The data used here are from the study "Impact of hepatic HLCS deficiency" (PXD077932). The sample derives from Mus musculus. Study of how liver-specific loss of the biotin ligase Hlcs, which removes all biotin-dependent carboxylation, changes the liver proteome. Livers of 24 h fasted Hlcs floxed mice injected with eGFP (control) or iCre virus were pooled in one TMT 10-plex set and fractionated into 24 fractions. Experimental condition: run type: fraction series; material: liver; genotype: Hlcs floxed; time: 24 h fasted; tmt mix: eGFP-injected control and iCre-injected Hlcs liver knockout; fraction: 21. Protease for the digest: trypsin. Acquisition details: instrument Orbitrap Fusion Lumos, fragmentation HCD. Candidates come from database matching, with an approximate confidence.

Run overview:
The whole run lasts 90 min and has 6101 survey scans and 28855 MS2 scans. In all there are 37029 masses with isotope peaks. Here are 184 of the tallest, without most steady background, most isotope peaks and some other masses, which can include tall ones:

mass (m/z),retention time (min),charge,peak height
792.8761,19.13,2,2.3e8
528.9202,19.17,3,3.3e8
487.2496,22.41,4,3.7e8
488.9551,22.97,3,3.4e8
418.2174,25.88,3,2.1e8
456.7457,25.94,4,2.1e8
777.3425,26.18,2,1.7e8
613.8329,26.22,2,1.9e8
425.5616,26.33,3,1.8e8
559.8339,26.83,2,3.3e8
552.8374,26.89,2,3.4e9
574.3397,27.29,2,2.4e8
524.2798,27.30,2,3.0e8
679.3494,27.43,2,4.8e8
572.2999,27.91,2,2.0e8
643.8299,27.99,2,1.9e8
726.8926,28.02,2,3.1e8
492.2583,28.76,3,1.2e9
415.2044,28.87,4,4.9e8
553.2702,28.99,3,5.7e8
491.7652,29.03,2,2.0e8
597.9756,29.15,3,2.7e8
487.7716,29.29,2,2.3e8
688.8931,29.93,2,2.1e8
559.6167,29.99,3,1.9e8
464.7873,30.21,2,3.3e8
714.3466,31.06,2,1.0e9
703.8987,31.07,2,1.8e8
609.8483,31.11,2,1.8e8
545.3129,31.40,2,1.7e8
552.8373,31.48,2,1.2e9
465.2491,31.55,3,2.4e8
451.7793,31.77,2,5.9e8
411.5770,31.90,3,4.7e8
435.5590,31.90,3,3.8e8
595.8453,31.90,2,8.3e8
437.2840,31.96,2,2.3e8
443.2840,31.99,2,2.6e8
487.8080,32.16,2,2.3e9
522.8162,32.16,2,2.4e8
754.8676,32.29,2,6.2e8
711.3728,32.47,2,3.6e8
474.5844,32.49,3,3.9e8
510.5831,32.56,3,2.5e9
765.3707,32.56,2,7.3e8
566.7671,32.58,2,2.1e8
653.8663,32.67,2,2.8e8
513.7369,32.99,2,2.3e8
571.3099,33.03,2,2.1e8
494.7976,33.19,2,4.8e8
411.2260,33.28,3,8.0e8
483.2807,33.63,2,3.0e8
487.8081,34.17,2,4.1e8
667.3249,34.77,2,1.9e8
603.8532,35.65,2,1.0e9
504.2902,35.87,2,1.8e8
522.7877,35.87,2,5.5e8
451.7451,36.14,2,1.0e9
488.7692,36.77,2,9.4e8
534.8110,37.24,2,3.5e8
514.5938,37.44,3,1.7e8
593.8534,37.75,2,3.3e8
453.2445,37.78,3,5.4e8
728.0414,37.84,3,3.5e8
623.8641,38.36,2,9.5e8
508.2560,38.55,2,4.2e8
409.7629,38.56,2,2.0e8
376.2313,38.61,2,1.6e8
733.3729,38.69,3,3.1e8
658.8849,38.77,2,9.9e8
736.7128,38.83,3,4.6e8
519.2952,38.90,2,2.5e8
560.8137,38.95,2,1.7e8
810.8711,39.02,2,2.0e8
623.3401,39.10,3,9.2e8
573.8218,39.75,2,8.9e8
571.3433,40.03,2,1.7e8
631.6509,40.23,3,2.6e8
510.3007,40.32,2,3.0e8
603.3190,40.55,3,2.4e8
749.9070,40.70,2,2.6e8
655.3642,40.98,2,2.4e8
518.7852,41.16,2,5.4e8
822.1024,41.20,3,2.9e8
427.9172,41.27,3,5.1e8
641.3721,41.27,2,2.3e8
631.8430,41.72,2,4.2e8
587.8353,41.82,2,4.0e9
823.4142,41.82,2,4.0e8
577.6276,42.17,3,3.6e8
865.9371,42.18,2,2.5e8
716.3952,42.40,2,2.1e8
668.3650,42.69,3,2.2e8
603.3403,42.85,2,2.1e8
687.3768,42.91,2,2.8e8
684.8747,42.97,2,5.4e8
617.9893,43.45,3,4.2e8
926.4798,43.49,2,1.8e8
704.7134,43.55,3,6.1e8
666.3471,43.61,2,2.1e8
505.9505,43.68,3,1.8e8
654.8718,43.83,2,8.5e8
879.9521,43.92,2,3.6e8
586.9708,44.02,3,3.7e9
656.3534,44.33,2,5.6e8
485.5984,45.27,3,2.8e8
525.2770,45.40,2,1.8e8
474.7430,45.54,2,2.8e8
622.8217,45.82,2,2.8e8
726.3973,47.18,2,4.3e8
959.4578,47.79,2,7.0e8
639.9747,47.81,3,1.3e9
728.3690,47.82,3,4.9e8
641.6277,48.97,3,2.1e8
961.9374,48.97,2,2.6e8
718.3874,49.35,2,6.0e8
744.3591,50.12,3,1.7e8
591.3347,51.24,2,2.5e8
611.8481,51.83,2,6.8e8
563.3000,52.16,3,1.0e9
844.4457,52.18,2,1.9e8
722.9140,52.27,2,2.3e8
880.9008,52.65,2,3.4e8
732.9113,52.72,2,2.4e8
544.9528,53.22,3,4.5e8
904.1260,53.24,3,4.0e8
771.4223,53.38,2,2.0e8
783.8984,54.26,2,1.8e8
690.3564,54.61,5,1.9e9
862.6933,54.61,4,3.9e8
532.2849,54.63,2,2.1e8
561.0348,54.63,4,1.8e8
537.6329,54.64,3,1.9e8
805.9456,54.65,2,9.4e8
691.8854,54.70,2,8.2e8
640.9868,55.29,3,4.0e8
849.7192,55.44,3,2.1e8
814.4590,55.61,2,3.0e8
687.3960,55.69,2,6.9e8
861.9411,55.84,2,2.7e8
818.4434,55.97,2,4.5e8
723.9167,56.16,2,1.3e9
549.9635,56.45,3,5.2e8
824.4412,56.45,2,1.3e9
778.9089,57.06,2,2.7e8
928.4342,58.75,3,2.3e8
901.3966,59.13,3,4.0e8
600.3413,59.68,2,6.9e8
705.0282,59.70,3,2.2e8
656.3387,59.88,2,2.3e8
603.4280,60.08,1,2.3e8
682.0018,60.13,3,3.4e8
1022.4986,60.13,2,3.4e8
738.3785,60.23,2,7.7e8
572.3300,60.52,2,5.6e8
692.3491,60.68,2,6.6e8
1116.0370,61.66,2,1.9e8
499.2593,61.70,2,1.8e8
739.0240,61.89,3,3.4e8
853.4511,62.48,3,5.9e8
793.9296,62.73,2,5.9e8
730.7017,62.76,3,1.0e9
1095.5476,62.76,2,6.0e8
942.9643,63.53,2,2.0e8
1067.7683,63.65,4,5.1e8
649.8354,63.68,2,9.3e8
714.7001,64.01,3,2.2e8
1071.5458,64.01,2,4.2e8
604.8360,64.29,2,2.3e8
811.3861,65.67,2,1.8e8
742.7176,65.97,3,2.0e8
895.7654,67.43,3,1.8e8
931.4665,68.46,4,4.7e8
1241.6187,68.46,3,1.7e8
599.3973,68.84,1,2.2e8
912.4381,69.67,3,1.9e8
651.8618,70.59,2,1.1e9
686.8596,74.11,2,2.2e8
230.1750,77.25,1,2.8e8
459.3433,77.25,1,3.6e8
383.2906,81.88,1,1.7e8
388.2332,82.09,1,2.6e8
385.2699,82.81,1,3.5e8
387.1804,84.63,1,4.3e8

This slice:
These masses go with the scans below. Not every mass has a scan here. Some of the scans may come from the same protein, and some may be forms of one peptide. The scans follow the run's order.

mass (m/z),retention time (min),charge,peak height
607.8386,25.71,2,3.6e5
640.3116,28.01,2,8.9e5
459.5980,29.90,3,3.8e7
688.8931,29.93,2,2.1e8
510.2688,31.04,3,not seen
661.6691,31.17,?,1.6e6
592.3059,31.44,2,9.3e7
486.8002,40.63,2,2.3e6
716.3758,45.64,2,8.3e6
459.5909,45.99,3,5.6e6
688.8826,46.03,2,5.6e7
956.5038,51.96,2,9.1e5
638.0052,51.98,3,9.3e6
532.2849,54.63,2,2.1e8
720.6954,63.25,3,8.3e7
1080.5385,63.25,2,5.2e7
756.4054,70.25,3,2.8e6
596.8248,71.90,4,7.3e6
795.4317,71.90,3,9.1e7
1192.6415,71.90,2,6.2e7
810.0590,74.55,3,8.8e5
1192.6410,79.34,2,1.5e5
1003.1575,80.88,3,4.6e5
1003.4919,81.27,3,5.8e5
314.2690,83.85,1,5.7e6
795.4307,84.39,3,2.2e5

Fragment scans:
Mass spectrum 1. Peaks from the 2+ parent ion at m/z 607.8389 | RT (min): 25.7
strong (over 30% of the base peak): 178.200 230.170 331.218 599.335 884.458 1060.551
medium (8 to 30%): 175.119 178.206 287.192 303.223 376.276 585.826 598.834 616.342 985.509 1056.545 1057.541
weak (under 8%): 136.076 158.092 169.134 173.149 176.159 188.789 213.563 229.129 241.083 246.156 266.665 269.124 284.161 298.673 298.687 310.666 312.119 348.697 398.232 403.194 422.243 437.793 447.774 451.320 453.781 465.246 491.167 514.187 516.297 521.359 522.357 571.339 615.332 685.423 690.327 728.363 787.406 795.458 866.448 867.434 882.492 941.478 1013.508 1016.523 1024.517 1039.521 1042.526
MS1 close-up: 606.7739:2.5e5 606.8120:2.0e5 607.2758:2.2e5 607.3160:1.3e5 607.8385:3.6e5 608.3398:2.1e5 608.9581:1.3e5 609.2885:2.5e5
Possible peptides: {"[+229.1629]-TPGNPVSSAR": "95%"}
Source protein: CLIP-associating protein 2 (Clasp2, Q8BRT1)
Explained peaks: [(175.119, "y1 +R"), (246.156, "y2 +A"), (616.342, "y6"), (787.406, "y8 +GN"), (884.458, "y9 +P"), (331.218, "b1 +[+229.1629]-T"), (599.335, "b4 +PGN"), (795.458, "b6 +PV"), (882.492, "b7 +S"), (158.092, "y1-NH3"), (229.129, "y2-NH3"), (403.194, "y4-NH3"), (866.448, "y9-H2O"), (867.434, "y9-NH3"), (303.223, "a1"), (571.339, "a4"), (598.834, "precursor-H2O^2"), (269.124, "int(PGN)"), (284.161, "int(PVS)"), (465.246, "int(PGNPV)"), (230.170, "whole tag")]

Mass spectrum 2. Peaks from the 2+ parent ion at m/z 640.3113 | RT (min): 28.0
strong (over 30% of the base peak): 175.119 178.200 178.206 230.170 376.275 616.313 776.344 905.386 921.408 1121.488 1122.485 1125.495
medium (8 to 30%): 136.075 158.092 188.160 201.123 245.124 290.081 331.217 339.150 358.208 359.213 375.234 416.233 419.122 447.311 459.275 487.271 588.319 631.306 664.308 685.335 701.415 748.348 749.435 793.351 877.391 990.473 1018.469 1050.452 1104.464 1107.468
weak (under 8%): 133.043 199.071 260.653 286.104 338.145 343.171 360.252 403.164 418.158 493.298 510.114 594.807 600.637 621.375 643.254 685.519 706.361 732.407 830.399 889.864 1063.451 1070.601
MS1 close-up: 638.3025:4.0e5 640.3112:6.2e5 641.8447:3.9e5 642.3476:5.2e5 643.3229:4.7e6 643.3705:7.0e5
Possible peptides: {"[+229.1629]-EGAEC[+57.0215]ELSR": "99%"}
Source protein: Stromal interaction molecule 2 (Stim2, P83093)
Explained peaks: [(175.119, "y1 +R"), (375.234, "y3 +LS"), (664.308, "y5 +C[+57.0215]E"), (793.351, "y6 +E"), (921.408, "y8 +GA"), (359.213, "b1 +[+229.1629]-E"), (416.233, "b2 +G"), (487.271, "b3 +A"), (616.313, "b4 +E"), (776.344, "b5 +C[+57.0215]"), (905.386, "b6 +E"), (1018.469, "b7 +L"), (158.092, "y1-NH3"), (245.124, "y2-NH3"), (358.208, "y3-NH3"), (331.217, "a1"), (459.275, "a3"), (588.319, "a4"), (748.348, "a5"), (877.391, "a6"), (990.473, "a7"), (631.306, "precursor-H2O^2"), (403.164, "int(C[+57.0215]EL)"), (419.122, "int(EC[+57.0215]E)"), (133.043, "imm(C(cam))"), (230.170, "whole tag")]

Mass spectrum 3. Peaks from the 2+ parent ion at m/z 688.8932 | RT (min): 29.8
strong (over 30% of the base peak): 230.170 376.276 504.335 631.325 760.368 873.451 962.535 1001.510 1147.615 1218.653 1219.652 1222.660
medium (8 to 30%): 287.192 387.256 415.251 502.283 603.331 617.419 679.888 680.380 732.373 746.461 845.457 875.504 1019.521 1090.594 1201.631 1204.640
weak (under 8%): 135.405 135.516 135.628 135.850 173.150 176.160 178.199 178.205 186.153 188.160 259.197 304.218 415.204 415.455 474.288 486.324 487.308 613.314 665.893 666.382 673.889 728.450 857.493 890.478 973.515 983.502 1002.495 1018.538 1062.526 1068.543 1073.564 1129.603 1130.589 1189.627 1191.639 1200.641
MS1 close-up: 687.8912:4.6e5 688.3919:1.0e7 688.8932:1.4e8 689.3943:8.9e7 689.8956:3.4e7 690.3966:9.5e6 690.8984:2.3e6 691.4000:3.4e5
Possible peptides: {"[+229.1629]-GQSEEIQK[+229.1629]": "99%"}
Source protein: Large ribosomal subunit protein eL24 (Rpl24, Q8BP67)
Explained peaks: [(376.276, "y1 +K[+229.1629]"), (504.335, "y2 +Q"), (617.419, "y3 +I"), (746.461, "y4 +E"), (875.504, "y5 +E"), (962.535, "y6 +S"), (1090.594, "y7 +Q"), (287.192, "b1 +[+229.1629]-G"), (415.251, "b2 +Q"), (502.283, "b3 +S"), (631.325, "b4 +E"), (760.368, "b5 +E"), (873.451, "b6 +I"), (1001.510, "b7 +Q"), (486.324, "y2-H2O"), (487.308, "y2-NH3"), (728.450, "y4-H2O"), (857.493, "y5-H2O"), (1073.564, "y7-NH3"), (613.314, "b4-H2O"), (983.502, "b7-H2O"), (259.197, "a1"), (387.256, "a2"), (474.288, "a3"), (603.331, "a4"), (732.373, "a5"), (845.457, "a6"), (973.515, "a7"), (679.888, "precursor-H2O^2"), (680.380, "precursor-NH3^2"), (230.170, "whole tag")]

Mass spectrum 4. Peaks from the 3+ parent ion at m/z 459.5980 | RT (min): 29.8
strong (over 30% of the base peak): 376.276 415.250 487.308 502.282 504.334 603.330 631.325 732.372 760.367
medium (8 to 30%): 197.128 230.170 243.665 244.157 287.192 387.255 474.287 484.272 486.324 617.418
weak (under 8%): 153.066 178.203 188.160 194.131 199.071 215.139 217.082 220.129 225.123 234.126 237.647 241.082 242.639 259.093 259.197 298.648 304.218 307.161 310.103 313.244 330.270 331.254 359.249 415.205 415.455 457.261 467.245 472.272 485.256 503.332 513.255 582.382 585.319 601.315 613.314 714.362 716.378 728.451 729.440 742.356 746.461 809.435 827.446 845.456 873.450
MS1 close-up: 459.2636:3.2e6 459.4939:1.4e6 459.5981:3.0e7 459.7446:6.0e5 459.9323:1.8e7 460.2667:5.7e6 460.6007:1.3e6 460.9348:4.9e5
Same neutral mass as scan 3, in a different charge state and at about the same time. Shared peaks include that scan's b3, b4, b5, b6, y1, y2, y3 and y4.
Possible peptides: {"[+229.1629]-GQSEEIQK[+229.1629]": "99%"}
Source protein: Large ribosomal subunit protein eL24 (Rpl24, Q8BP67)
Explained peaks: [(376.276, "y1 +K[+229.1629]"), (504.334, "y2 +Q"), (617.418, "y3 +I"), (746.461, "y4 +E"), (287.192, "b1 +[+229.1629]-G"), (415.250, "b2 +Q"), (502.282, "b3 +S"), (631.325, "b4 +E"), (760.367, "b5 +E"), (873.450, "b6 +I"), (359.249, "y1-NH3"), (486.324, "y2-H2O"), (487.308, "y2-NH3"), (244.157, "y2-NH3^2"), (728.451, "y4-H2O"), (729.440, "y4-NH3"), (484.272, "b3-H2O"), (485.256, "b3-NH3"), (613.314, "b4-H2O"), (742.356, "b5-H2O"), (259.197, "a1"), (387.255, "a2"), (474.287, "a3"), (603.330, "a4"), (732.372, "a5"), (845.456, "a6"), (199.071, "int(SE-H2O)"), (217.082, "int(SE)"), (241.082, "int(EE-H2O)"), (259.093, "int(EE)"), (230.170, "whole tag")]

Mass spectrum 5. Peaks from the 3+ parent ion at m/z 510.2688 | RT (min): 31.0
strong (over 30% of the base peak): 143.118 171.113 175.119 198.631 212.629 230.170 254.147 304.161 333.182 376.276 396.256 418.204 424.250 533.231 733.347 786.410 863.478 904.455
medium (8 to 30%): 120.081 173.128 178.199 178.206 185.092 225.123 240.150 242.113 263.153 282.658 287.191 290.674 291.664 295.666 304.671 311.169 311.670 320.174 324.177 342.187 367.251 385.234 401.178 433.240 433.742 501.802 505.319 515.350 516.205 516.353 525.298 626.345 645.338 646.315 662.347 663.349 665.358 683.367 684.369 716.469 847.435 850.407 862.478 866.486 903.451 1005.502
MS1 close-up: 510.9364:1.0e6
Possible peptides: {"[+229.1629]-GHTTGLSLN[+0.9840]NER": "95%"}
Source protein: Microsomal triglyceride transfer protein large subunit (Mttp, O08601)
Explained peaks: [(175.119, "y1 +R"), (304.161, "y2 +E"), (418.204, "y3 +N"), (533.231, "y4 +N[+0.9840]"), (646.315, "y5 +L"), (733.347, "y6 +S"), (903.451, "y8 +GL"), (287.191, "b1 +[+229.1629]-G"), (424.250, "b2 +H"), (212.629, "b2^2"), (525.298, "b3 +T"), (263.153, "b3^2"), (626.345, "b4 +T"), (683.367, "b5 +G"), (342.187, "b5^2"), (401.178, "y3-NH3"), (516.205, "y4-NH3"), (254.147, "b3-H2O^2"), (304.671, "b4-H2O^2"), (665.358, "b5-H2O"), (333.182, "b5-H2O^2"), (433.240, "b7-H2O^2"), (396.256, "a2"), (143.118, "int(GL-CO)"), (171.113, "int(GL)"), (230.170, "whole tag"), (433.742, "b7-H2O^2 isotope")]

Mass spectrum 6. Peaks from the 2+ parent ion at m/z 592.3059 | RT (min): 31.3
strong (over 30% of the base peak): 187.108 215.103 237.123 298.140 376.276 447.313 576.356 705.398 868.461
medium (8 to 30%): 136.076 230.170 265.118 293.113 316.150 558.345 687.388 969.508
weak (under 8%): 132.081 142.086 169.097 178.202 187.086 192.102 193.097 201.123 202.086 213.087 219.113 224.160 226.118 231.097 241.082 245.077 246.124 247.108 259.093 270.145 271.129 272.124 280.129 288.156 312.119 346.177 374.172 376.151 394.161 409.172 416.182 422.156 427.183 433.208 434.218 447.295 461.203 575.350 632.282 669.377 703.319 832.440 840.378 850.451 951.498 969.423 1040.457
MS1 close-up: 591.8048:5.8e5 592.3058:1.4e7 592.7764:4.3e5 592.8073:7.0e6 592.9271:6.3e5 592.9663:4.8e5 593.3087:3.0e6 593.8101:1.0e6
Possible peptides: {"DVTYEEAK[+229.1629]": "99%"}
Source protein: Ras-related protein Rab-14 (Rab14, Q91V41)
Explained peaks: [(376.276, "y1 +K[+229.1629]"), (447.313, "y2 +A"), (576.356, "y3 +E"), (705.398, "y4 +E"), (868.461, "y5 +Y"), (969.508, "y6 +T"), (215.103, "b2 +DV"), (316.150, "b3 +T"), (558.345, "y3-H2O"), (687.388, "y4-H2O"), (850.451, "y5-H2O"), (951.498, "y6-H2O"), (298.140, "b3-H2O"), (461.203, "b4-H2O"), (187.108, "a2"), (288.156, "a3"), (201.123, "int(VT)"), (231.097, "int(EE-CO)"), (237.123, "int(TY-CO)"), (241.082, "int(EE-H2O)"), (247.108, "int(TY-H2O)"), (259.093, "int(EE)"), (265.118, "int(TY)"), (293.113, "int(YE)"), (376.151, "int(TYE-H2O)"), (394.161, "int(TYE)"), (422.156, "int(YEE)"), (136.076, "imm(Y)"), (230.170, "whole tag")]

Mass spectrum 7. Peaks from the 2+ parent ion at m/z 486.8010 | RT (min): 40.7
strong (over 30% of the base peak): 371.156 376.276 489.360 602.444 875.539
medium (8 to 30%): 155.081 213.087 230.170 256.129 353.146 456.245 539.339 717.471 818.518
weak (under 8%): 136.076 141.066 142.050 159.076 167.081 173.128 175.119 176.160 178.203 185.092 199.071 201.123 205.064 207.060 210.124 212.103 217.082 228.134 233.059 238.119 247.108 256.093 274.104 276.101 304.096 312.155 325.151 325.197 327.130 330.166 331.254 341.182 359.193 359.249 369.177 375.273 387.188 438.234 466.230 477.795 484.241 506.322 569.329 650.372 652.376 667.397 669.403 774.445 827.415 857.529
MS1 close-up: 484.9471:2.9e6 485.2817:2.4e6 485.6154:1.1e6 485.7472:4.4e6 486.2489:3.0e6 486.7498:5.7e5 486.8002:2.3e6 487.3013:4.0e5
Possible peptides: {"PGTDLLK[+229.1629]": "99%"}
Source protein: Sphingosine-1-phosphate lyase 1 (Sgpl1, Q8R0X7)
Explained peaks: [(376.276, "y1 +K[+229.1629]"), (489.360, "y2 +L"), (602.444, "y3 +L"), (717.471, "y4 +D"), (818.518, "y5 +T"), (875.539, "y6 +G"), (155.081, "b2 +PG"), (256.129, "b3 +T"), (371.156, "b4 +D"), (484.241, "b5 +L"), (359.249, "y1-NH3"), (857.529, "y6-H2O"), (238.119, "b3-H2O"), (353.146, "b4-H2O"), (466.230, "b5-H2O"), (228.134, "a3"), (456.245, "a5"), (477.795, "precursor-H2O^2"), (141.066, "int(GT-H2O)"), (159.076, "int(GT)"), (199.071, "int(TD-H2O)"), (217.082, "int(TD)"), (256.093, "int(GTD-H2O)"), (274.104, "int(GTD)"), (312.155, "int(TDL-H2O)"), (330.166, "int(TDL)"), (387.188, "int(GTDL)"), (230.170, "whole tag")]

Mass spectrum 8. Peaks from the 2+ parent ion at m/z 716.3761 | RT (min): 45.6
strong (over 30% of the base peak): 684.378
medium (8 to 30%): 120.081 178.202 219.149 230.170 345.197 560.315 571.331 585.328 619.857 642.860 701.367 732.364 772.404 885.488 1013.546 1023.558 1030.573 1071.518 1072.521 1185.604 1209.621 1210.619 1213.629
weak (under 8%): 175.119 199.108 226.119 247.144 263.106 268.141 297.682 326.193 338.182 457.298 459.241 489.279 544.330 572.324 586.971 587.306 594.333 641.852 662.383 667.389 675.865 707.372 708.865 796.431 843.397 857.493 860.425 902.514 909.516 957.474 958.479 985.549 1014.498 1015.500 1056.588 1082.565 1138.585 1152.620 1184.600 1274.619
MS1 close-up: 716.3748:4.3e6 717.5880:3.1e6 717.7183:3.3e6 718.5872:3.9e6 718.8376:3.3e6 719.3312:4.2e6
Possible peptides: {"[+229.1629]-DNLEALQRP[+15.9949]M": "95%"}
Source protein: Microsomal triglyceride transfer protein large subunit (Mttp, O08601)
Explained peaks: [(263.106, "y2 +P[+15.9949]M"), (860.425, "y7"), (345.197, "b1 +[+229.1629]-D"), (459.241, "b2 +N"), (572.324, "b3 +L"), (701.367, "b4 +E"), (772.404, "b5 +A"), (885.488, "b6 +L"), (1013.546, "b7 +Q"), (585.328, "b8^2 +R"), (641.852, "b9^2 +P[+15.9949]"), (843.397, "y7-NH3"), (1152.620, "b8-NH3"), (544.330, "a3"), (857.493, "a6"), (985.549, "a7"), (707.372, "precursor-H2O^2"), (230.170, "whole tag")]

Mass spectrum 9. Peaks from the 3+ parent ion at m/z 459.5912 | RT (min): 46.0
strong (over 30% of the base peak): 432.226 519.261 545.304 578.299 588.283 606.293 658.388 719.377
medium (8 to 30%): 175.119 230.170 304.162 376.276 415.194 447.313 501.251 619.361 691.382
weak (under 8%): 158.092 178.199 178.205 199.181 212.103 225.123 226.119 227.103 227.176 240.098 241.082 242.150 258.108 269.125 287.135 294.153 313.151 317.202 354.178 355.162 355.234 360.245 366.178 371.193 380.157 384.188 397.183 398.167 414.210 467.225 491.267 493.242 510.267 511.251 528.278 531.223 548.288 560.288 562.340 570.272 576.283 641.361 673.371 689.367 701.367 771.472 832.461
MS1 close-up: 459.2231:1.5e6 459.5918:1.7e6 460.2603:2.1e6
Possible peptides: {"[+229.1629]-SDSSIILQER": "99%"}
Source protein: Microsomal triglyceride transfer protein large subunit (Mttp, O08601)
Explained peaks: [(175.119, "y1 +R"), (304.162, "y2 +E"), (545.304, "y4 +LQ"), (658.388, "y5 +I"), (771.472, "y6 +I"), (317.202, "b1 +[+229.1629]-S"), (432.226, "b2 +D"), (519.261, "b3 +S"), (606.293, "b4 +S"), (719.377, "b5 +I"), (832.461, "b6 +I"), (158.092, "y1-NH3"), (287.135, "y2-NH3"), (414.210, "y3-H2O"), (415.194, "y3-NH3"), (528.278, "y4-NH3"), (641.361, "y5-NH3"), (501.251, "b3-H2O"), (588.283, "b4-H2O"), (701.367, "b5-H2O"), (491.267, "a3"), (578.299, "a4"), (691.382, "a5"), (199.181, "int(II-CO)"), (227.176, "int(II)"), (240.098, "int(QE-H2O)"), (242.150, "int(LQ)"), (258.108, "int(QE)"), (355.234, "int(ILQ)"), (371.193, "int(LQE)"), (230.170, "whole tag")]

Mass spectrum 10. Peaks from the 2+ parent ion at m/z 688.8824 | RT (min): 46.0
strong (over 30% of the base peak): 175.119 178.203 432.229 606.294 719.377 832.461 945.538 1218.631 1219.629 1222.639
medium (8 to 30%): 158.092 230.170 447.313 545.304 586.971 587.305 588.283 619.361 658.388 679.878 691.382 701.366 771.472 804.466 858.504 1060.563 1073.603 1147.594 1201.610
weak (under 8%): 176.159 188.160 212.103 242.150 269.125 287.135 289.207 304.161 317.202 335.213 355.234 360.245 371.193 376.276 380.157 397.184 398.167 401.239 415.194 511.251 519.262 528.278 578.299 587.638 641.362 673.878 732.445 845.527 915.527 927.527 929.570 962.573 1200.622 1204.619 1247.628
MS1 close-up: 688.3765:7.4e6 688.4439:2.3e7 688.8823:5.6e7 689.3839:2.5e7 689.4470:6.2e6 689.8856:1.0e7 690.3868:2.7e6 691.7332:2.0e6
Same neutral mass as scan 9, in a different charge state and at about the same time. Recurring here: that scan's b4, b5, b6, y1, y2, y4, y5 and y6.
Possible peptides: {"[+229.1629]-SDSSIILQER": "99%"}
Source protein: Microsomal triglyceride transfer protein large subunit (Mttp, O08601)
Explained peaks: [(175.119, "y1 +R"), (304.161, "y2 +E"), (545.304, "y4 +LQ"), (658.388, "y5 +I"), (771.472, "y6 +I"), (858.504, "y7 +S"), (1060.563, "y9 +DS"), (317.202, "b1 +[+229.1629]-S"), (432.229, "b2 +D"), (519.262, "b3 +S"), (606.294, "b4 +S"), (719.377, "b5 +I"), (832.461, "b6 +I"), (945.538, "b7 +L"), (1073.603, "b8 +Q"), (158.092, "y1-NH3"), (287.135, "y2-NH3"), (415.194, "y3-NH3"), (528.278, "y4-NH3"), (641.362, "y5-NH3"), (588.283, "b4-H2O"), (701.366, "b5-H2O"), (927.527, "b7-H2O"), (289.207, "a1"), (578.299, "a4"), (691.382, "a5"), (804.466, "a6"), (679.878, "precursor-H2O^2"), (242.150, "int(LQ)"), (355.234, "int(ILQ)"), (371.193, "int(LQE)"), (401.239, "int(SSII)"), (230.170, "whole tag")]

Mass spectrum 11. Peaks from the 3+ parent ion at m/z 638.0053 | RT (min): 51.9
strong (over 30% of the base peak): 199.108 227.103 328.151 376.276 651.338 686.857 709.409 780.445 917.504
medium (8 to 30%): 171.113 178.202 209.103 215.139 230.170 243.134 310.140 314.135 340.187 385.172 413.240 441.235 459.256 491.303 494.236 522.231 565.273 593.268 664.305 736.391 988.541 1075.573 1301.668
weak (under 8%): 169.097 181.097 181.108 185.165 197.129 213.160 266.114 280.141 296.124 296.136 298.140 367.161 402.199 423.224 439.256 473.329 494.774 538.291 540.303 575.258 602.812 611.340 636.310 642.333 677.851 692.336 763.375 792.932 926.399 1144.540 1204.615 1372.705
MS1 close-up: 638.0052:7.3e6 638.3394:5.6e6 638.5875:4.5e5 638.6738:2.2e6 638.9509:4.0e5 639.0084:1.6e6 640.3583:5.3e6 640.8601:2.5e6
Possible peptides: {"TPEIVAPESAHAAFDK[+229.1629]": "99%"}
Source protein: Sphingosine-1-phosphate lyase 1 (Sgpl1, Q8R0X7)
Explained peaks: [(376.276, "y1 +K[+229.1629]"), (491.303, "y2 +D"), (709.409, "y4 +AF"), (780.445, "y5 +A"), (917.504, "y6 +H"), (459.256, "y6^2"), (988.541, "y7 +A"), (494.774, "y7^2"), (1075.573, "y8 +S"), (538.291, "y8^2"), (1204.615, "y9 +E"), (602.812, "y9^2"), (1301.668, "y10 +P"), (651.338, "y10^2"), (1372.705, "y11 +A"), (686.857, "y11^2"), (736.391, "y12^2 +V"), (792.932, "y13^2 +I"), (199.108, "b2 +TP"), (328.151, "b3 +E"), (441.235, "b4 +I"), (540.303, "b5 +V"), (611.340, "b6 +A"), (642.333, "y10-H2O^2"), (677.851, "y11-H2O^2"), (181.097, "b2-H2O"), (310.140, "b3-H2O"), (423.224, "b4-H2O"), (171.113, "a2"), (413.240, "a4"), (169.097, "int(AP)"), (181.108, "int(AH-CO)"), (185.165, "int(IV-CO)"), (209.103, "int(AH)"), (213.160, "int(IV)"), (215.139, "int(EI-CO)"), (227.103, "int(PE)"), (243.134, "int(EI)"), (280.141, "int(AHA)"), (296.124, "int(PES-H2O)"), (296.136, "int(SAH)"), (298.140, "int(APE)"), (314.135, "int(PES)"), (340.187, "int(PEI)"), (385.172, "int(APES)"), (439.256, "int(PEIV)"), (522.231, "int(PESAH)"), (593.268, "int(PESAHA)"), (230.170, "whole tag")]

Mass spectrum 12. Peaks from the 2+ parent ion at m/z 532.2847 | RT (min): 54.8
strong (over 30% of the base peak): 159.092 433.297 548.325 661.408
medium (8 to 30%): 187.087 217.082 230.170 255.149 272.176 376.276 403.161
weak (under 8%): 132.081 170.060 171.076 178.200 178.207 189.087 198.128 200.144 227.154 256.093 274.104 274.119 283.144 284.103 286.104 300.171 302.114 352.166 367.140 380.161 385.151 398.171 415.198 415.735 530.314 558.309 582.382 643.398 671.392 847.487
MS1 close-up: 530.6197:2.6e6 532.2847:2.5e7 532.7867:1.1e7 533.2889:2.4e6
Possible peptides: {"TDWLDGK[+229.1629]": "98%"}
Source protein: Peptidyl-prolyl cis-trans isomerase F, mitochondrial (Ppif, Q99KR7) (or a close relative)
Explained peaks: [(376.276, "y1 +K[+229.1629]"), (433.297, "y2 +G"), (548.325, "y3 +D"), (661.408, "y4 +L"), (847.487, "y5 +W"), (217.082, "b2 +TD"), (403.161, "b3 +W"), (530.314, "y3-H2O"), (643.398, "y4-H2O"), (415.735, "y5-NH3^2"), (385.151, "b3-H2O"), (189.087, "a2"), (272.176, "int(WL-CO)"), (274.119, "int(DW-CO)"), (300.171, "int(WL)"), (302.114, "int(DW)"), (415.198, "int(DWL)"), (159.092, "imm(W)"), (230.170, "whole tag")]

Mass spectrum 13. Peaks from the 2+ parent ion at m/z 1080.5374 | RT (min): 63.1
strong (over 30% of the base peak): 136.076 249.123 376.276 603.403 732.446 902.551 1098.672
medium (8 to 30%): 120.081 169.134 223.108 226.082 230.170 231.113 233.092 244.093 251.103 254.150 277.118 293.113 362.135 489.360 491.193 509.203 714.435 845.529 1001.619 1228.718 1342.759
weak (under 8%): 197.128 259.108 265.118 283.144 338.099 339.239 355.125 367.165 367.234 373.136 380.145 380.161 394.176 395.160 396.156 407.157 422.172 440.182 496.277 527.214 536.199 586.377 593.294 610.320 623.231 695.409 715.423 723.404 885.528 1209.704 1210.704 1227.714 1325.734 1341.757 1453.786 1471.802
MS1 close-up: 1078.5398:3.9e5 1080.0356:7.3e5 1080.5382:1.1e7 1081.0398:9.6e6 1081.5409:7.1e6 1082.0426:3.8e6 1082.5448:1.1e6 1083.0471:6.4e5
Possible peptides: {"EFYSYENEPVGIENLK[+229.1629]": "99%"}
Source protein: Microsomal triglyceride transfer protein large subunit (Mttp, O08601)
Explained peaks: [(376.276, "y1 +K[+229.1629]"), (489.360, "y2 +L"), (603.403, "y3 +N"), (732.446, "y4 +E"), (845.529, "y5 +I"), (902.551, "y6 +G"), (1001.619, "y7 +V"), (1098.672, "y8 +P"), (1227.714, "y9 +E"), (1341.757, "y10 +N"), (277.118, "b2 +EF"), (440.182, "b3 +Y"), (527.214, "b4 +S"), (586.377, "y3-NH3"), (714.435, "y4-H2O"), (715.423, "y4-NH3"), (885.528, "y6-NH3"), (1209.704, "y9-H2O"), (1453.786, "y11-NH3"), (259.108, "b2-H2O"), (422.172, "b3-H2O"), (509.203, "b4-H2O"), (249.123, "a2"), (169.134, "int(PV-CO)"), (197.128, "int(PV)"), (223.108, "int(YS-CO)"), (226.082, "int(EN-H2O)"), (233.092, "int(YS-H2O)"), (244.093, "int(EN)"), (251.103, "int(YS)"), (254.150, "int(PVG)"), (265.118, "int(YE-CO)"), (293.113, "int(YE)"), (355.125, "int(ENE-H2O)"), (362.135, "int(SYE-H2O)"), (367.234, "int(PVGI)"), (373.136, "int(ENE)"), (380.145, "int(SYE)"), (407.157, "int(YEN)"), (496.277, "int(PVGIE)"), (536.199, "int(YENE)"), (610.320, "int(PVGIEN)"), (120.081, "imm(F)"), (136.076, "imm(Y)"), (230.170, "whole tag"), (1210.704, "y9-H2O isotope"), (1228.718, "y9 isotope"), (1342.759, "y10 isotope")]

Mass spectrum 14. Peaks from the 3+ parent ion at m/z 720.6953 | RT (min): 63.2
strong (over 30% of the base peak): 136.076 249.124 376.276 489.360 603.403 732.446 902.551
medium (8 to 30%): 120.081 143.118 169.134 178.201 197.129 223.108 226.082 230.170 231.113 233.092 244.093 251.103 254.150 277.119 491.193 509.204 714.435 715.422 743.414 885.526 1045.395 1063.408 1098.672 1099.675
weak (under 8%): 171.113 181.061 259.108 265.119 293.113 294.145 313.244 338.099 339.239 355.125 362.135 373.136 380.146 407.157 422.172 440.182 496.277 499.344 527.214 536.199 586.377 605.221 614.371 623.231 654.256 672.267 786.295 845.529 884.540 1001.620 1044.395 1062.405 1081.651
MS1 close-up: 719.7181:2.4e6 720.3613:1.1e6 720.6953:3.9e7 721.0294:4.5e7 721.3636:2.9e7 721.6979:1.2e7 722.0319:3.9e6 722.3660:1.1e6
The same neutral mass as scan 13, in a different charge state and at about the same time. Recurring here: scan 13's y1, y2, y3, y4, y5, y6, y7 and y8.
Possible peptides: {"EFYSYENEPVGIENLK[+229.1629]": "99%"}
Source protein: Microsomal triglyceride transfer protein large subunit (Mttp, O08601)
Explained peaks: [(376.276, "y1 +K[+229.1629]"), (489.360, "y2 +L"), (603.403, "y3 +N"), (732.446, "y4 +E"), (845.529, "y5 +I"), (902.551, "y6 +G"), (1001.620, "y7 +V"), (1098.672, "y8 +P"), (277.119, "b2 +EF"), (440.182, "b3 +Y"), (527.214, "b4 +S"), (1062.405, "b8"), (586.377, "y3-NH3"), (714.435, "y4-H2O"), (715.422, "y4-NH3"), (884.540, "y6-H2O"), (885.526, "y6-NH3"), (1081.651, "y8-NH3"), (259.108, "b2-H2O"), (422.172, "b3-H2O"), (509.204, "b4-H2O"), (672.267, "b5-H2O"), (1044.395, "b8-H2O"), (249.124, "a2"), (143.118, "int(GI-CO)"), (169.134, "int(PV-CO)"), (171.113, "int(GI)"), (197.129, "int(PV)"), (223.108, "int(YS-CO)"), (226.082, "int(EN-H2O)"), (233.092, "int(YS-H2O)"), (244.093, "int(EN)"), (251.103, "int(YS)"), (254.150, "int(PVG)"), (265.119, "int(YE-CO)"), (293.113, "int(YE)"), (355.125, "int(ENE-H2O)"), (362.135, "int(SYE-H2O)"), (373.136, "int(ENE)"), (380.146, "int(SYE)"), (407.157, "int(YEN)"), (496.277, "int(PVGIE)"), (536.199, "int(YENE)"), (120.081, "imm(F)"), (136.076, "imm(Y)"), (230.170, "whole tag"), (1063.408, "b8 isotope"), (1099.675, "y8 isotope")]

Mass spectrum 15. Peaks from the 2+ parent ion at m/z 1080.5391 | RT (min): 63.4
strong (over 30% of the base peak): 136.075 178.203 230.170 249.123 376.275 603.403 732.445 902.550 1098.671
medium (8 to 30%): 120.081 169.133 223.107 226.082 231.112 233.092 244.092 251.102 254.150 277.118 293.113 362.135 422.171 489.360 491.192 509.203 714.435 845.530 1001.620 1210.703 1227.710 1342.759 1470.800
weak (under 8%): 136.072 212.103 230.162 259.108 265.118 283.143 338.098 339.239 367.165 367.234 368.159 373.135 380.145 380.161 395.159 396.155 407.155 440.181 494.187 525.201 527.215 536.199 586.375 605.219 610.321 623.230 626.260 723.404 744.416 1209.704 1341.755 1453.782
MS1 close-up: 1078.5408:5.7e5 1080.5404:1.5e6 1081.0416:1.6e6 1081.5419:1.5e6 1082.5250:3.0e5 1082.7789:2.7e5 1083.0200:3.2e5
Same neutral mass as scan 14, in a different charge state and at about the same time. The peaks in common include scan 14's y1, y2, y3, y4, y5, y6, y7 and y8.
Possible peptides: {"EFYSYENEPVGIENLK[+229.1629]": "99%"}
Source protein: Microsomal triglyceride transfer protein large subunit (Mttp, O08601)
Explained peaks: [(376.275, "y1 +K[+229.1629]"), (489.360, "y2 +L"), (603.403, "y3 +N"), (732.445, "y4 +E"), (845.530, "y5 +I"), (902.550, "y6 +G"), (1001.620, "y7 +V"), (1098.671, "y8 +P"), (1227.710, "y9 +E"), (1341.755, "y10 +N"), (1470.800, "y11 +E"), (277.118, "b2 +EF"), (440.181, "b3 +Y"), (527.215, "b4 +S"), (586.375, "y3-NH3"), (714.435, "y4-H2O"), (1209.704, "y9-H2O"), (1453.782, "y11-NH3"), (259.108, "b2-H2O"), (422.171, "b3-H2O"), (509.203, "b4-H2O"), (249.123, "a2"), (223.107, "int(YS-CO)"), (226.082, "int(EN-H2O)"), (233.092, "int(YS-H2O)"), (244.092, "int(EN)"), (251.102, "int(YS)"), (254.150, "int(PVG)"), (265.118, "int(YE-CO)"), (293.113, "int(YE)"), (362.135, "int(SYE-H2O)"), (367.234, "int(PVGI)"), (373.135, "int(ENE)"), (380.145, "int(SYE)"), (407.155, "int(YEN)"), (494.187, "int(SYEN)"), (536.199, "int(YENE)"), (610.321, "int(PVGIEN)"), (120.081, "imm(F)"), (136.075, "imm(Y)"), (230.170, "whole tag"), (1210.703, "y9-H2O isotope")]

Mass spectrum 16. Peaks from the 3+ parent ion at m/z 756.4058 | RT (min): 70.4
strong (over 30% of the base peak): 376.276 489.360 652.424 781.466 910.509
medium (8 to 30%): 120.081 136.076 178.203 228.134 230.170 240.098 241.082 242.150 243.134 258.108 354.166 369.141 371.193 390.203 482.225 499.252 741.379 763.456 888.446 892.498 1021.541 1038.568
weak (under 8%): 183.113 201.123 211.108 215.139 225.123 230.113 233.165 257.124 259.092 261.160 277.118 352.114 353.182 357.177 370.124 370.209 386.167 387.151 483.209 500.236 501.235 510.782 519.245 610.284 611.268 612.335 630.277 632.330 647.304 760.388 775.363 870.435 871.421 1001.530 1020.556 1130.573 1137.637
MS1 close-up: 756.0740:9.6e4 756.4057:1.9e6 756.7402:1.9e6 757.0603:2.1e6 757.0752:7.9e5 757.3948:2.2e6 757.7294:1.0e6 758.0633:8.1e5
Possible peptides: {"LQQELEFLEVQEEYIK[+229.1629]": "99%"}
Source protein: 26S proteasome regulatory subunit 6B (Psmc4, P54775)
Explained peaks: [(376.276, "y1 +K[+229.1629]"), (489.360, "y2 +I"), (652.424, "y3 +Y"), (781.466, "y4 +E"), (910.509, "y5 +E"), (1038.568, "y6 +Q"), (1137.637, "y7 +V"), (242.150, "b2 +LQ"), (370.209, "b3 +Q"), (499.252, "b4 +E"), (612.335, "b5 +L"), (741.379, "b6 +E"), (888.446, "b7 +F"), (1001.530, "b8 +L"), (1130.573, "b9 +E"), (763.456, "y4-H2O"), (892.498, "y5-H2O"), (1020.556, "y6-H2O"), (1021.541, "y6-NH3"), (510.782, "y6-H2O^2"), (225.123, "b2-NH3"), (353.182, "b3-NH3"), (482.225, "b4-NH3"), (870.435, "b7-H2O"), (871.421, "b7-NH3"), (215.139, "int(EL-CO)"), (228.134, "int(VQ)"), (230.113, "int(QE-CO)"), (233.165, "int(FL-CO)"), (240.098, "int(QE-H2O)"), (241.082, "int(EE-H2O)"), (243.134, "int(EL)"), (257.124, "int(QQ)"), (258.108, "int(QE)"), (259.092, "int(EE)"), (261.160, "int(FL)"), (277.118, "int(EF)"), (357.177, "int(EVQ)"), (369.141, "int(QEE-H2O)"), (371.193, "int(QEL)"), (386.167, "int(QQE)"), (387.151, "int(QEE)"), (390.203, "int(LEF)"), (500.236, "int(QELE)"), (519.245, "int(ELEF)"), (120.081, "imm(F)"), (136.076, "imm(Y)"), (230.170, "whole tag")]

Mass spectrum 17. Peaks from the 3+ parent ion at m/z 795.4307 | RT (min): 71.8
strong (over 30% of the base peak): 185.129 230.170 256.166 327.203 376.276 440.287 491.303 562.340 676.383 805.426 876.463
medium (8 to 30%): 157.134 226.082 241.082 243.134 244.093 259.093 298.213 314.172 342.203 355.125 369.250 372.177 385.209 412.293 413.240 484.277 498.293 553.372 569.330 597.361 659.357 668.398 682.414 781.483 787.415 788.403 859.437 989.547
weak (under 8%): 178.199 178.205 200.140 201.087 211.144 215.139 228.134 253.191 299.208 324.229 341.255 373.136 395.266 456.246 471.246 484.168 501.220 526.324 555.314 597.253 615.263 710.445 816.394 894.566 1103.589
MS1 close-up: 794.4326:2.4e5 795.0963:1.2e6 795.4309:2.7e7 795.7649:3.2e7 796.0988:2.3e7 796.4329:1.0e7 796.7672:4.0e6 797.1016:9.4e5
Possible peptides: {"IAIAALEVLEEENLAENADK[+229.1629]": "99%"}
Source protein: Ornithine aminotransferase, mitochondrial (Oat, P29758)
Explained peaks: [(376.276, "y1 +K[+229.1629]"), (491.303, "y2 +D"), (562.340, "y3 +A"), (676.383, "y4 +N"), (805.426, "y5 +E"), (876.463, "y6 +A"), (989.547, "y7 +L"), (1103.589, "y8 +N"), (185.129, "b2 +IA"), (298.213, "b3 +I"), (369.250, "b4 +A"), (440.287, "b5 +A"), (553.372, "b6 +L"), (682.414, "b7 +E"), (781.483, "b8 +V"), (894.566, "b9 +L"), (659.357, "y4-NH3"), (787.415, "y5-H2O"), (788.403, "y5-NH3"), (859.437, "y6-NH3"), (157.134, "a2"), (341.255, "a4"), (412.293, "a5"), (200.140, "int(NL-CO)"), (201.087, "int(AE)"), (215.139, "int(LE-CO)"), (226.082, "int(EN-H2O)"), (228.134, "int(NL)"), (241.082, "int(EE-H2O)"), (243.134, "int(LE)"), (244.093, "int(EN)"), (256.166, "int(AIA)"), (259.093, "int(EE)"), (314.172, "int(ALE)"), (327.203, "int(AIAA)"), (342.203, "int(LEV)"), (355.125, "int(EEN-H2O)"), (372.177, "int(LEE)"), (373.136, "int(EEN)"), (385.209, "int(AALE)"), (413.240, "int(ALEV)"), (471.246, "int(EVLE)"), (501.220, "int(LEEE)"), (230.170, "whole tag")]

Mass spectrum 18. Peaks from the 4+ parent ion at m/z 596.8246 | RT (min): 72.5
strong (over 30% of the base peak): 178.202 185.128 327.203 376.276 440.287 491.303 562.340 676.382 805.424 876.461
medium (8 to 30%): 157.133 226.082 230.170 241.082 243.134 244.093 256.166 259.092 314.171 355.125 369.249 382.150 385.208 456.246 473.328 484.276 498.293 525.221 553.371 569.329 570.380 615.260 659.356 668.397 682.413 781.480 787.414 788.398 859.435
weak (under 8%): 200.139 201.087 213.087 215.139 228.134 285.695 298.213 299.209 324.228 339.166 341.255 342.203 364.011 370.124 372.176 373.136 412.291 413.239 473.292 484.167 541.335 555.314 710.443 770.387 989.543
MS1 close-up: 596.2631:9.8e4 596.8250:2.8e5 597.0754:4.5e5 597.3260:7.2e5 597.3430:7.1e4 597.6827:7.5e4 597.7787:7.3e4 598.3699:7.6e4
The same neutral mass as scan 17, at another charge. Recurring here: scan 17's b8, y1, y2, y3, y4, y5, y6 and y7.
Possible peptides: {"IAIAALEVLEEENLAENADK[+229.1629]": "99%"}
Source protein: Ornithine aminotransferase, mitochondrial (Oat, P29758)
Explained peaks: [(376.276, "y1 +K[+229.1629]"), (491.303, "y2 +D"), (562.340, "y3 +A"), (676.382, "y4 +N"), (805.424, "y5 +E"), (876.461, "y6 +A"), (989.543, "y7 +L"), (185.128, "b2 +IA"), (298.213, "b3 +I"), (369.249, "b4 +A"), (440.287, "b5 +A"), (553.371, "b6 +L"), (682.413, "b7 +E"), (781.480, "b8 +V"), (473.292, "y2-H2O"), (659.356, "y4-NH3"), (787.414, "y5-H2O"), (788.398, "y5-NH3"), (859.435, "y6-NH3"), (157.133, "a2"), (341.255, "a4"), (412.291, "a5"), (200.139, "int(NL-CO)"), (201.087, "int(AE)"), (215.139, "int(LE-CO)"), (226.082, "int(EN-H2O)"), (228.134, "int(NL)"), (241.082, "int(EE-H2O)"), (243.134, "int(LE)"), (244.093, "int(EN)"), (256.166, "int(AIA)"), (259.092, "int(EE)"), (314.171, "int(ALE)"), (327.203, "int(AIAA)"), (342.203, "int(LEV)"), (355.125, "int(EEN-H2O)"), (372.176, "int(LEE)"), (373.136, "int(EEN)"), (385.208, "int(AALE)"), (413.239, "int(ALEV)"), (230.170, "whole tag")]

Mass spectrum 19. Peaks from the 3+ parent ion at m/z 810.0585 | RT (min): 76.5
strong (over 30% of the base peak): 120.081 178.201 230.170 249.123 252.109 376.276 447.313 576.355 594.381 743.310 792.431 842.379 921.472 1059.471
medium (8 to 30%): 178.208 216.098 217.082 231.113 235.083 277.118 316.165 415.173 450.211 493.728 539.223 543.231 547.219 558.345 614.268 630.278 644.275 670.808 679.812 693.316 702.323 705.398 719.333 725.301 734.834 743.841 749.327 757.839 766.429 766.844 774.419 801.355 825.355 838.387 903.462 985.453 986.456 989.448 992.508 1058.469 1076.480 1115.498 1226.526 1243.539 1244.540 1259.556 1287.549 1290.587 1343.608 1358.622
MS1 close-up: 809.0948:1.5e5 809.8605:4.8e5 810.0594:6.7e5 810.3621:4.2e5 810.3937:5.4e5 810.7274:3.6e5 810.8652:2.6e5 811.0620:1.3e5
Possible peptides: {"NHYQAEVFSVNFAESEEAK[+229.1629]": "99%"}
Source protein: Alpha-1-antitrypsin 1-4 (Serpina1d, Q00897) (or a close relative)
Explained peaks: [(376.276, "y1 +K[+229.1629]"), (447.313, "y2 +A"), (576.355, "y3 +E"), (705.398, "y4 +E"), (792.431, "y5 +S"), (921.472, "y6 +E"), (992.508, "y7 +A"), (252.109, "b2 +NH"), (415.173, "b3 +Y"), (543.231, "b4 +Q"), (614.268, "b5 +A"), (743.310, "b6 +E"), (842.379, "b7 +V"), (989.448, "b8 +F"), (1076.480, "b9 +S"), (558.345, "y3-H2O"), (774.419, "y5-H2O"), (903.462, "y6-H2O"), (235.083, "b2-NH3"), (725.301, "b6-H2O"), (825.355, "b7-NH3"), (1058.469, "b9-H2O"), (217.082, "int(ES)"), (120.081, "imm(F)"), (230.170, "whole tag"), (1059.471, "b9-H2O isotope")]

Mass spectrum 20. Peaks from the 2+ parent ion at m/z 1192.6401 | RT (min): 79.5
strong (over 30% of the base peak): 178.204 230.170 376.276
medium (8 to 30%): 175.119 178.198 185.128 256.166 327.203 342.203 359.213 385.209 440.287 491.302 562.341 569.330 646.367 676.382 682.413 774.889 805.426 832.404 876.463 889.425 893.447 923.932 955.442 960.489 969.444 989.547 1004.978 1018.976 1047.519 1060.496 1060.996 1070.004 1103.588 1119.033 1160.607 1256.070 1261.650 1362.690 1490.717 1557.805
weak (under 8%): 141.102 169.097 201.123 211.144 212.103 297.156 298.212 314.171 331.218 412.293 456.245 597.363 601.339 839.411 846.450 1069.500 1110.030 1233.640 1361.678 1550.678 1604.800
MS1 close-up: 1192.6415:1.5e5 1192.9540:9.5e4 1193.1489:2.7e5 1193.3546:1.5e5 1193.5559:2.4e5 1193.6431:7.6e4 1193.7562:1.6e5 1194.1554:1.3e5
Same neutral mass as scan 18, in a different charge state, but 7 min later. Recurring here: scan 18's b7, y1, y2, y3, y4, y5, y6 and y7.
Possible peptides: {"IAIAALEVLEEENLAENADK[+229.1629]": "99%"}
Source protein: Ornithine aminotransferase, mitochondrial (Oat, P29758)
Explained peaks: [(376.276, "y1 +K[+229.1629]"), (491.302, "y2 +D"), (562.341, "y3 +A"), (676.382, "y4 +N"), (805.426, "y5 +E"), (876.463, "y6 +A"), (989.547, "y7 +L"), (1103.588, "y8 +N"), (1361.678, "y10 +EE"), (1490.717, "y11 +E"), (185.128, "b2 +IA"), (298.212, "b3 +I"), (440.287, "b5 +AA"), (682.413, "b7 +LE"), (412.293, "a5"), (256.166, "int(AIA)"), (314.171, "int(ALE)"), (327.203, "int(AIAA)"), (342.203, "int(LEV)"), (385.209, "int(AALE)"), (230.170, "whole tag")]

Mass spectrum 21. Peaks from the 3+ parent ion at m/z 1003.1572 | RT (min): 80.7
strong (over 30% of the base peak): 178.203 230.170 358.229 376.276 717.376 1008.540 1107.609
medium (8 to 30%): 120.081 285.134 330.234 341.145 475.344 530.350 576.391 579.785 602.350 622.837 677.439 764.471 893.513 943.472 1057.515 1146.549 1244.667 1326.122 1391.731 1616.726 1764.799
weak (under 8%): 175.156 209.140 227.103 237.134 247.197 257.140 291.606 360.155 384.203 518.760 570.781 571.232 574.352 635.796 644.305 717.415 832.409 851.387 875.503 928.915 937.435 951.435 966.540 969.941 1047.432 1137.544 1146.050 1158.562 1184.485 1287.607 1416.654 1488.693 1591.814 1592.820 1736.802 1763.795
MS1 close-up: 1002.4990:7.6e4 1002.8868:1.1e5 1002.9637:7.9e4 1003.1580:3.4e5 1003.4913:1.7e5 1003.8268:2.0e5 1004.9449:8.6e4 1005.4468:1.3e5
Possible peptides: {"[+229.1629]-QPFDPENTEEAEFHVDESTTVK[+229.1629]": "99%"}
Source protein: Alpha-1-antitrypsin 1-4 (Serpina1d, Q00897)
Explained peaks: [(376.276, "y1 +K[+229.1629]"), (475.344, "y2 +V"), (576.391, "y3 +T"), (677.439, "y4 +T"), (764.471, "y5 +S"), (893.513, "y6 +E"), (1008.540, "y7 +D"), (1107.609, "y8 +V"), (1244.667, "y9 +H"), (622.837, "y9^2"), (1391.731, "y10 +F"), (1591.814, "y12 +AE"), (1146.050, "y18^2"), (358.229, "b1 +[+229.1629]-Q"), (602.350, "b3 +PF"), (717.376, "b4 +D"), (943.472, "b6 +PE"), (1057.515, "b7 +N"), (1158.562, "b8 +T"), (1287.607, "b9 +E"), (1416.654, "b10 +E"), (1616.726, "b12 +AE"), (1763.795, "b13 +F"), (875.503, "y6-H2O"), (1137.544, "y18-NH3^2"), (330.234, "a1"), (574.352, "a3"), (209.140, "int(HV-CO)"), (227.103, "int(PE)"), (237.134, "int(HV)"), (257.140, "int(FH-CO)"), (285.134, "int(FH)"), (341.145, "int(PEN)"), (360.155, "int(PFD)"), (384.203, "int(FHV)"), (571.232, "int(PENTE)"), (120.081, "imm(F)"), (230.170, "whole tag"), (1592.820, "y12 isotope"), (1764.799, "b13 isotope")]

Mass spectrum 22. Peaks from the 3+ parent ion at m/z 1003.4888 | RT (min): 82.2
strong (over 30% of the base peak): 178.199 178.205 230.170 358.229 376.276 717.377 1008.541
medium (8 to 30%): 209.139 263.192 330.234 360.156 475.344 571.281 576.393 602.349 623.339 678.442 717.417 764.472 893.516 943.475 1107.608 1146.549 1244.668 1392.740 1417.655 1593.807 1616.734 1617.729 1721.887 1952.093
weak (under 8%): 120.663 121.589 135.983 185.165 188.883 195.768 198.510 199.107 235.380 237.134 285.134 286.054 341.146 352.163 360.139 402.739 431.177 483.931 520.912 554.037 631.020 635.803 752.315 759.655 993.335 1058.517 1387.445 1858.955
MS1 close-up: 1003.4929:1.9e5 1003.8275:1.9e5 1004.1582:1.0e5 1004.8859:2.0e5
Compared with scan 21, this peptide measures about 0.99 Da heavier. Recurring here: scan 21's y1, y2, y3, y5, y6, y7, y8 and y9. Moved by the same mass, divided by the ion's charge: that scan's y18^2 to 1146.549.
Possible peptides: {"[+229.1629]-QPFDPEN[+0.9840]TEEAEFHVDESTTVK[+229.1629]": "90%"}
Source protein: Alpha-1-antitrypsin 1-4 (Serpina1d, Q00897)
Explained peaks: [(376.276, "y1 +K[+229.1629]"), (475.344, "y2 +V"), (576.393, "y3 +T"), (764.472, "y5 +ST"), (893.516, "y6 +E"), (1008.541, "y7 +D"), (1107.608, "y8 +V"), (1244.668, "y9 +H"), (1146.549, "y18^2"), (358.229, "b1 +[+229.1629]-Q"), (602.349, "b3 +PF"), (717.377, "b4 +D"), (943.475, "b6 +PE"), (330.234, "a1"), (209.139, "int(HV-CO)"), (237.134, "int(HV)"), (285.134, "int(FH)"), (352.163, "int(HVD)"), (360.139, "int(TEE)"), (360.156, "int(PFD)"), (431.177, "int(TEEA)"), (230.170, "whole tag")]

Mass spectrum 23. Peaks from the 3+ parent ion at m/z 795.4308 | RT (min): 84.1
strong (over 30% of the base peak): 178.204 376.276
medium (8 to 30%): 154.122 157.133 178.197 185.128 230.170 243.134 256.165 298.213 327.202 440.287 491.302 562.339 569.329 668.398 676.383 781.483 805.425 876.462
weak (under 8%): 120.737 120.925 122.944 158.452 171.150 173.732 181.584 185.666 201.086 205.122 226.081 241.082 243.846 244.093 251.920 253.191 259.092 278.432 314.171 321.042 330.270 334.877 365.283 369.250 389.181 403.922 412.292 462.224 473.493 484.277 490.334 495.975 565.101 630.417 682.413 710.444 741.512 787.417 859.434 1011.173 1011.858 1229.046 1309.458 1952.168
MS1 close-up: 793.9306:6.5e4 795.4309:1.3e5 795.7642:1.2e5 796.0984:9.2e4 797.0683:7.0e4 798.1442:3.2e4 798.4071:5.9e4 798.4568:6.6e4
Same precursor as scan 17, but 12 min later. Recurring here: that scan's b7, b8, y1, y2, y3, y4, y5 and y6.
Possible peptides: {"IAIAALEVLEEENLAENADK[+229.1629]": "99%"}
Source protein: Ornithine aminotransferase, mitochondrial (Oat, P29758)
Explained peaks: [(376.276, "y1 +K[+229.1629]"), (491.302, "y2 +D"), (562.339, "y3 +A"), (676.383, "y4 +N"), (805.425, "y5 +E"), (876.462, "y6 +A"), (185.128, "b2 +IA"), (298.213, "b3 +I"), (369.250, "b4 +A"), (440.287, "b5 +A"), (682.413, "b7 +LE"), (781.483, "b8 +V"), (787.417, "y5-H2O"), (859.434, "y6-NH3"), (157.133, "a2"), (412.292, "a5"), (256.165, "int(AIA)"), (314.171, "int(ALE)"), (327.202, "int(AIAA)"), (230.170, "whole tag")]

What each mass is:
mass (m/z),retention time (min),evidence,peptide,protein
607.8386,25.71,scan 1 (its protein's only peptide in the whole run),[+229.1629]-TPGNPVSSAR,Clasp2 (rests on one peptide)
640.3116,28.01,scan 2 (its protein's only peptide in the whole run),[+229.1629]-EGAEC[+57.0215]ELSR,Stim2 (rests on one peptide)
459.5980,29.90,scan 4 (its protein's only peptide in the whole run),[+229.1629]-GQSEEIQK[+229.1629],Rpl24 (rests on one peptide)
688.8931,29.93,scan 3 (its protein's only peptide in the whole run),[+229.1629]-GQSEEIQK[+229.1629],Rpl24 (rests on one peptide)
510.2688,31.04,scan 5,[+229.1629]-GHTTGLSLN[+0.9840]NER,Mttp
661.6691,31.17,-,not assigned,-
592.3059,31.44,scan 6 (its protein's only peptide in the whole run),DVTYEEAK[+229.1629],Rab14 (rests on one peptide)
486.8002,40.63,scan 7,PGTDLLK[+229.1629],Sgpl1
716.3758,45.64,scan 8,[+229.1629]-DNLEALQRP[+15.9949]M,Mttp
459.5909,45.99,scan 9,[+229.1629]-SDSSIILQER,Mttp
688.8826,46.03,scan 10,[+229.1629]-SDSSIILQER,Mttp
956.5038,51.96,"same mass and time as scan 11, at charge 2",TPEIVAPESAHAAFDK[+229.1629],Sgpl1
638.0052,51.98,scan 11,TPEIVAPESAHAAFDK[+229.1629],Sgpl1
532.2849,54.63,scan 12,TDWLDGK[+229.1629],Ppif (or a close relative)
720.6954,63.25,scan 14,EFYSYENEPVGIENLK[+229.1629],Mttp
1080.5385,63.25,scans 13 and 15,EFYSYENEPVGIENLK[+229.1629],Mttp
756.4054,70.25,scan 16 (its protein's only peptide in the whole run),LQQELEFLEVQEEYIK[+229.1629],Psmc4 (rests on one peptide)
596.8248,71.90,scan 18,IAIAALEVLEEENLAENADK[+229.1629],Oat
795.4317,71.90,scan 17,IAIAALEVLEEENLAENADK[+229.1629],Oat
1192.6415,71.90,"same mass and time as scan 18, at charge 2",IAIAALEVLEEENLAENADK[+229.1629],Oat
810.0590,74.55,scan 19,NHYQAEVFSVNFAESEEAK[+229.1629],Serpina1d (or a close relative)
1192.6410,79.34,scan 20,IAIAALEVLEEENLAENADK[+229.1629],Oat
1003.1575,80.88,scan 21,[+229.1629]-QPFDPENTEEAEFHVDESTTVK[+229.1629],Serpina1d
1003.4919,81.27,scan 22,[+229.1629]-QPFDPEN[+0.9840]TEEAEFHVDESTTVK[+229.1629],Serpina1d
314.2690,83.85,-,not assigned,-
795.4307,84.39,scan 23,IAIAALEVLEEENLAENADK[+229.1629],Oat

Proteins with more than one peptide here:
- Scans 5, 8, 9, 10, 13, 14 and 15: 4 peptides of Microsomal triglyceride transfer protein large subunit (Mttp, O08601). These scans cover residues 21-32, 114-123, 134-149 and 383-392 of its 894 residues.
- Scans 7 and 11: 2 peptides of Sphingosine-1-phosphate lyase 1 (Sgpl1, Q8R0X7). These scans cover residues 2-8 and 232-247 of its 568 residues.
- Scans 19, 21 and 22: 2 peptides of Alpha-1-antitrypsin 1-4 (Serpina1d, Q00897). These scans cover residues 154-172 and 214-235 of its 413 residues. 1 of the peptides could also come from a close relative.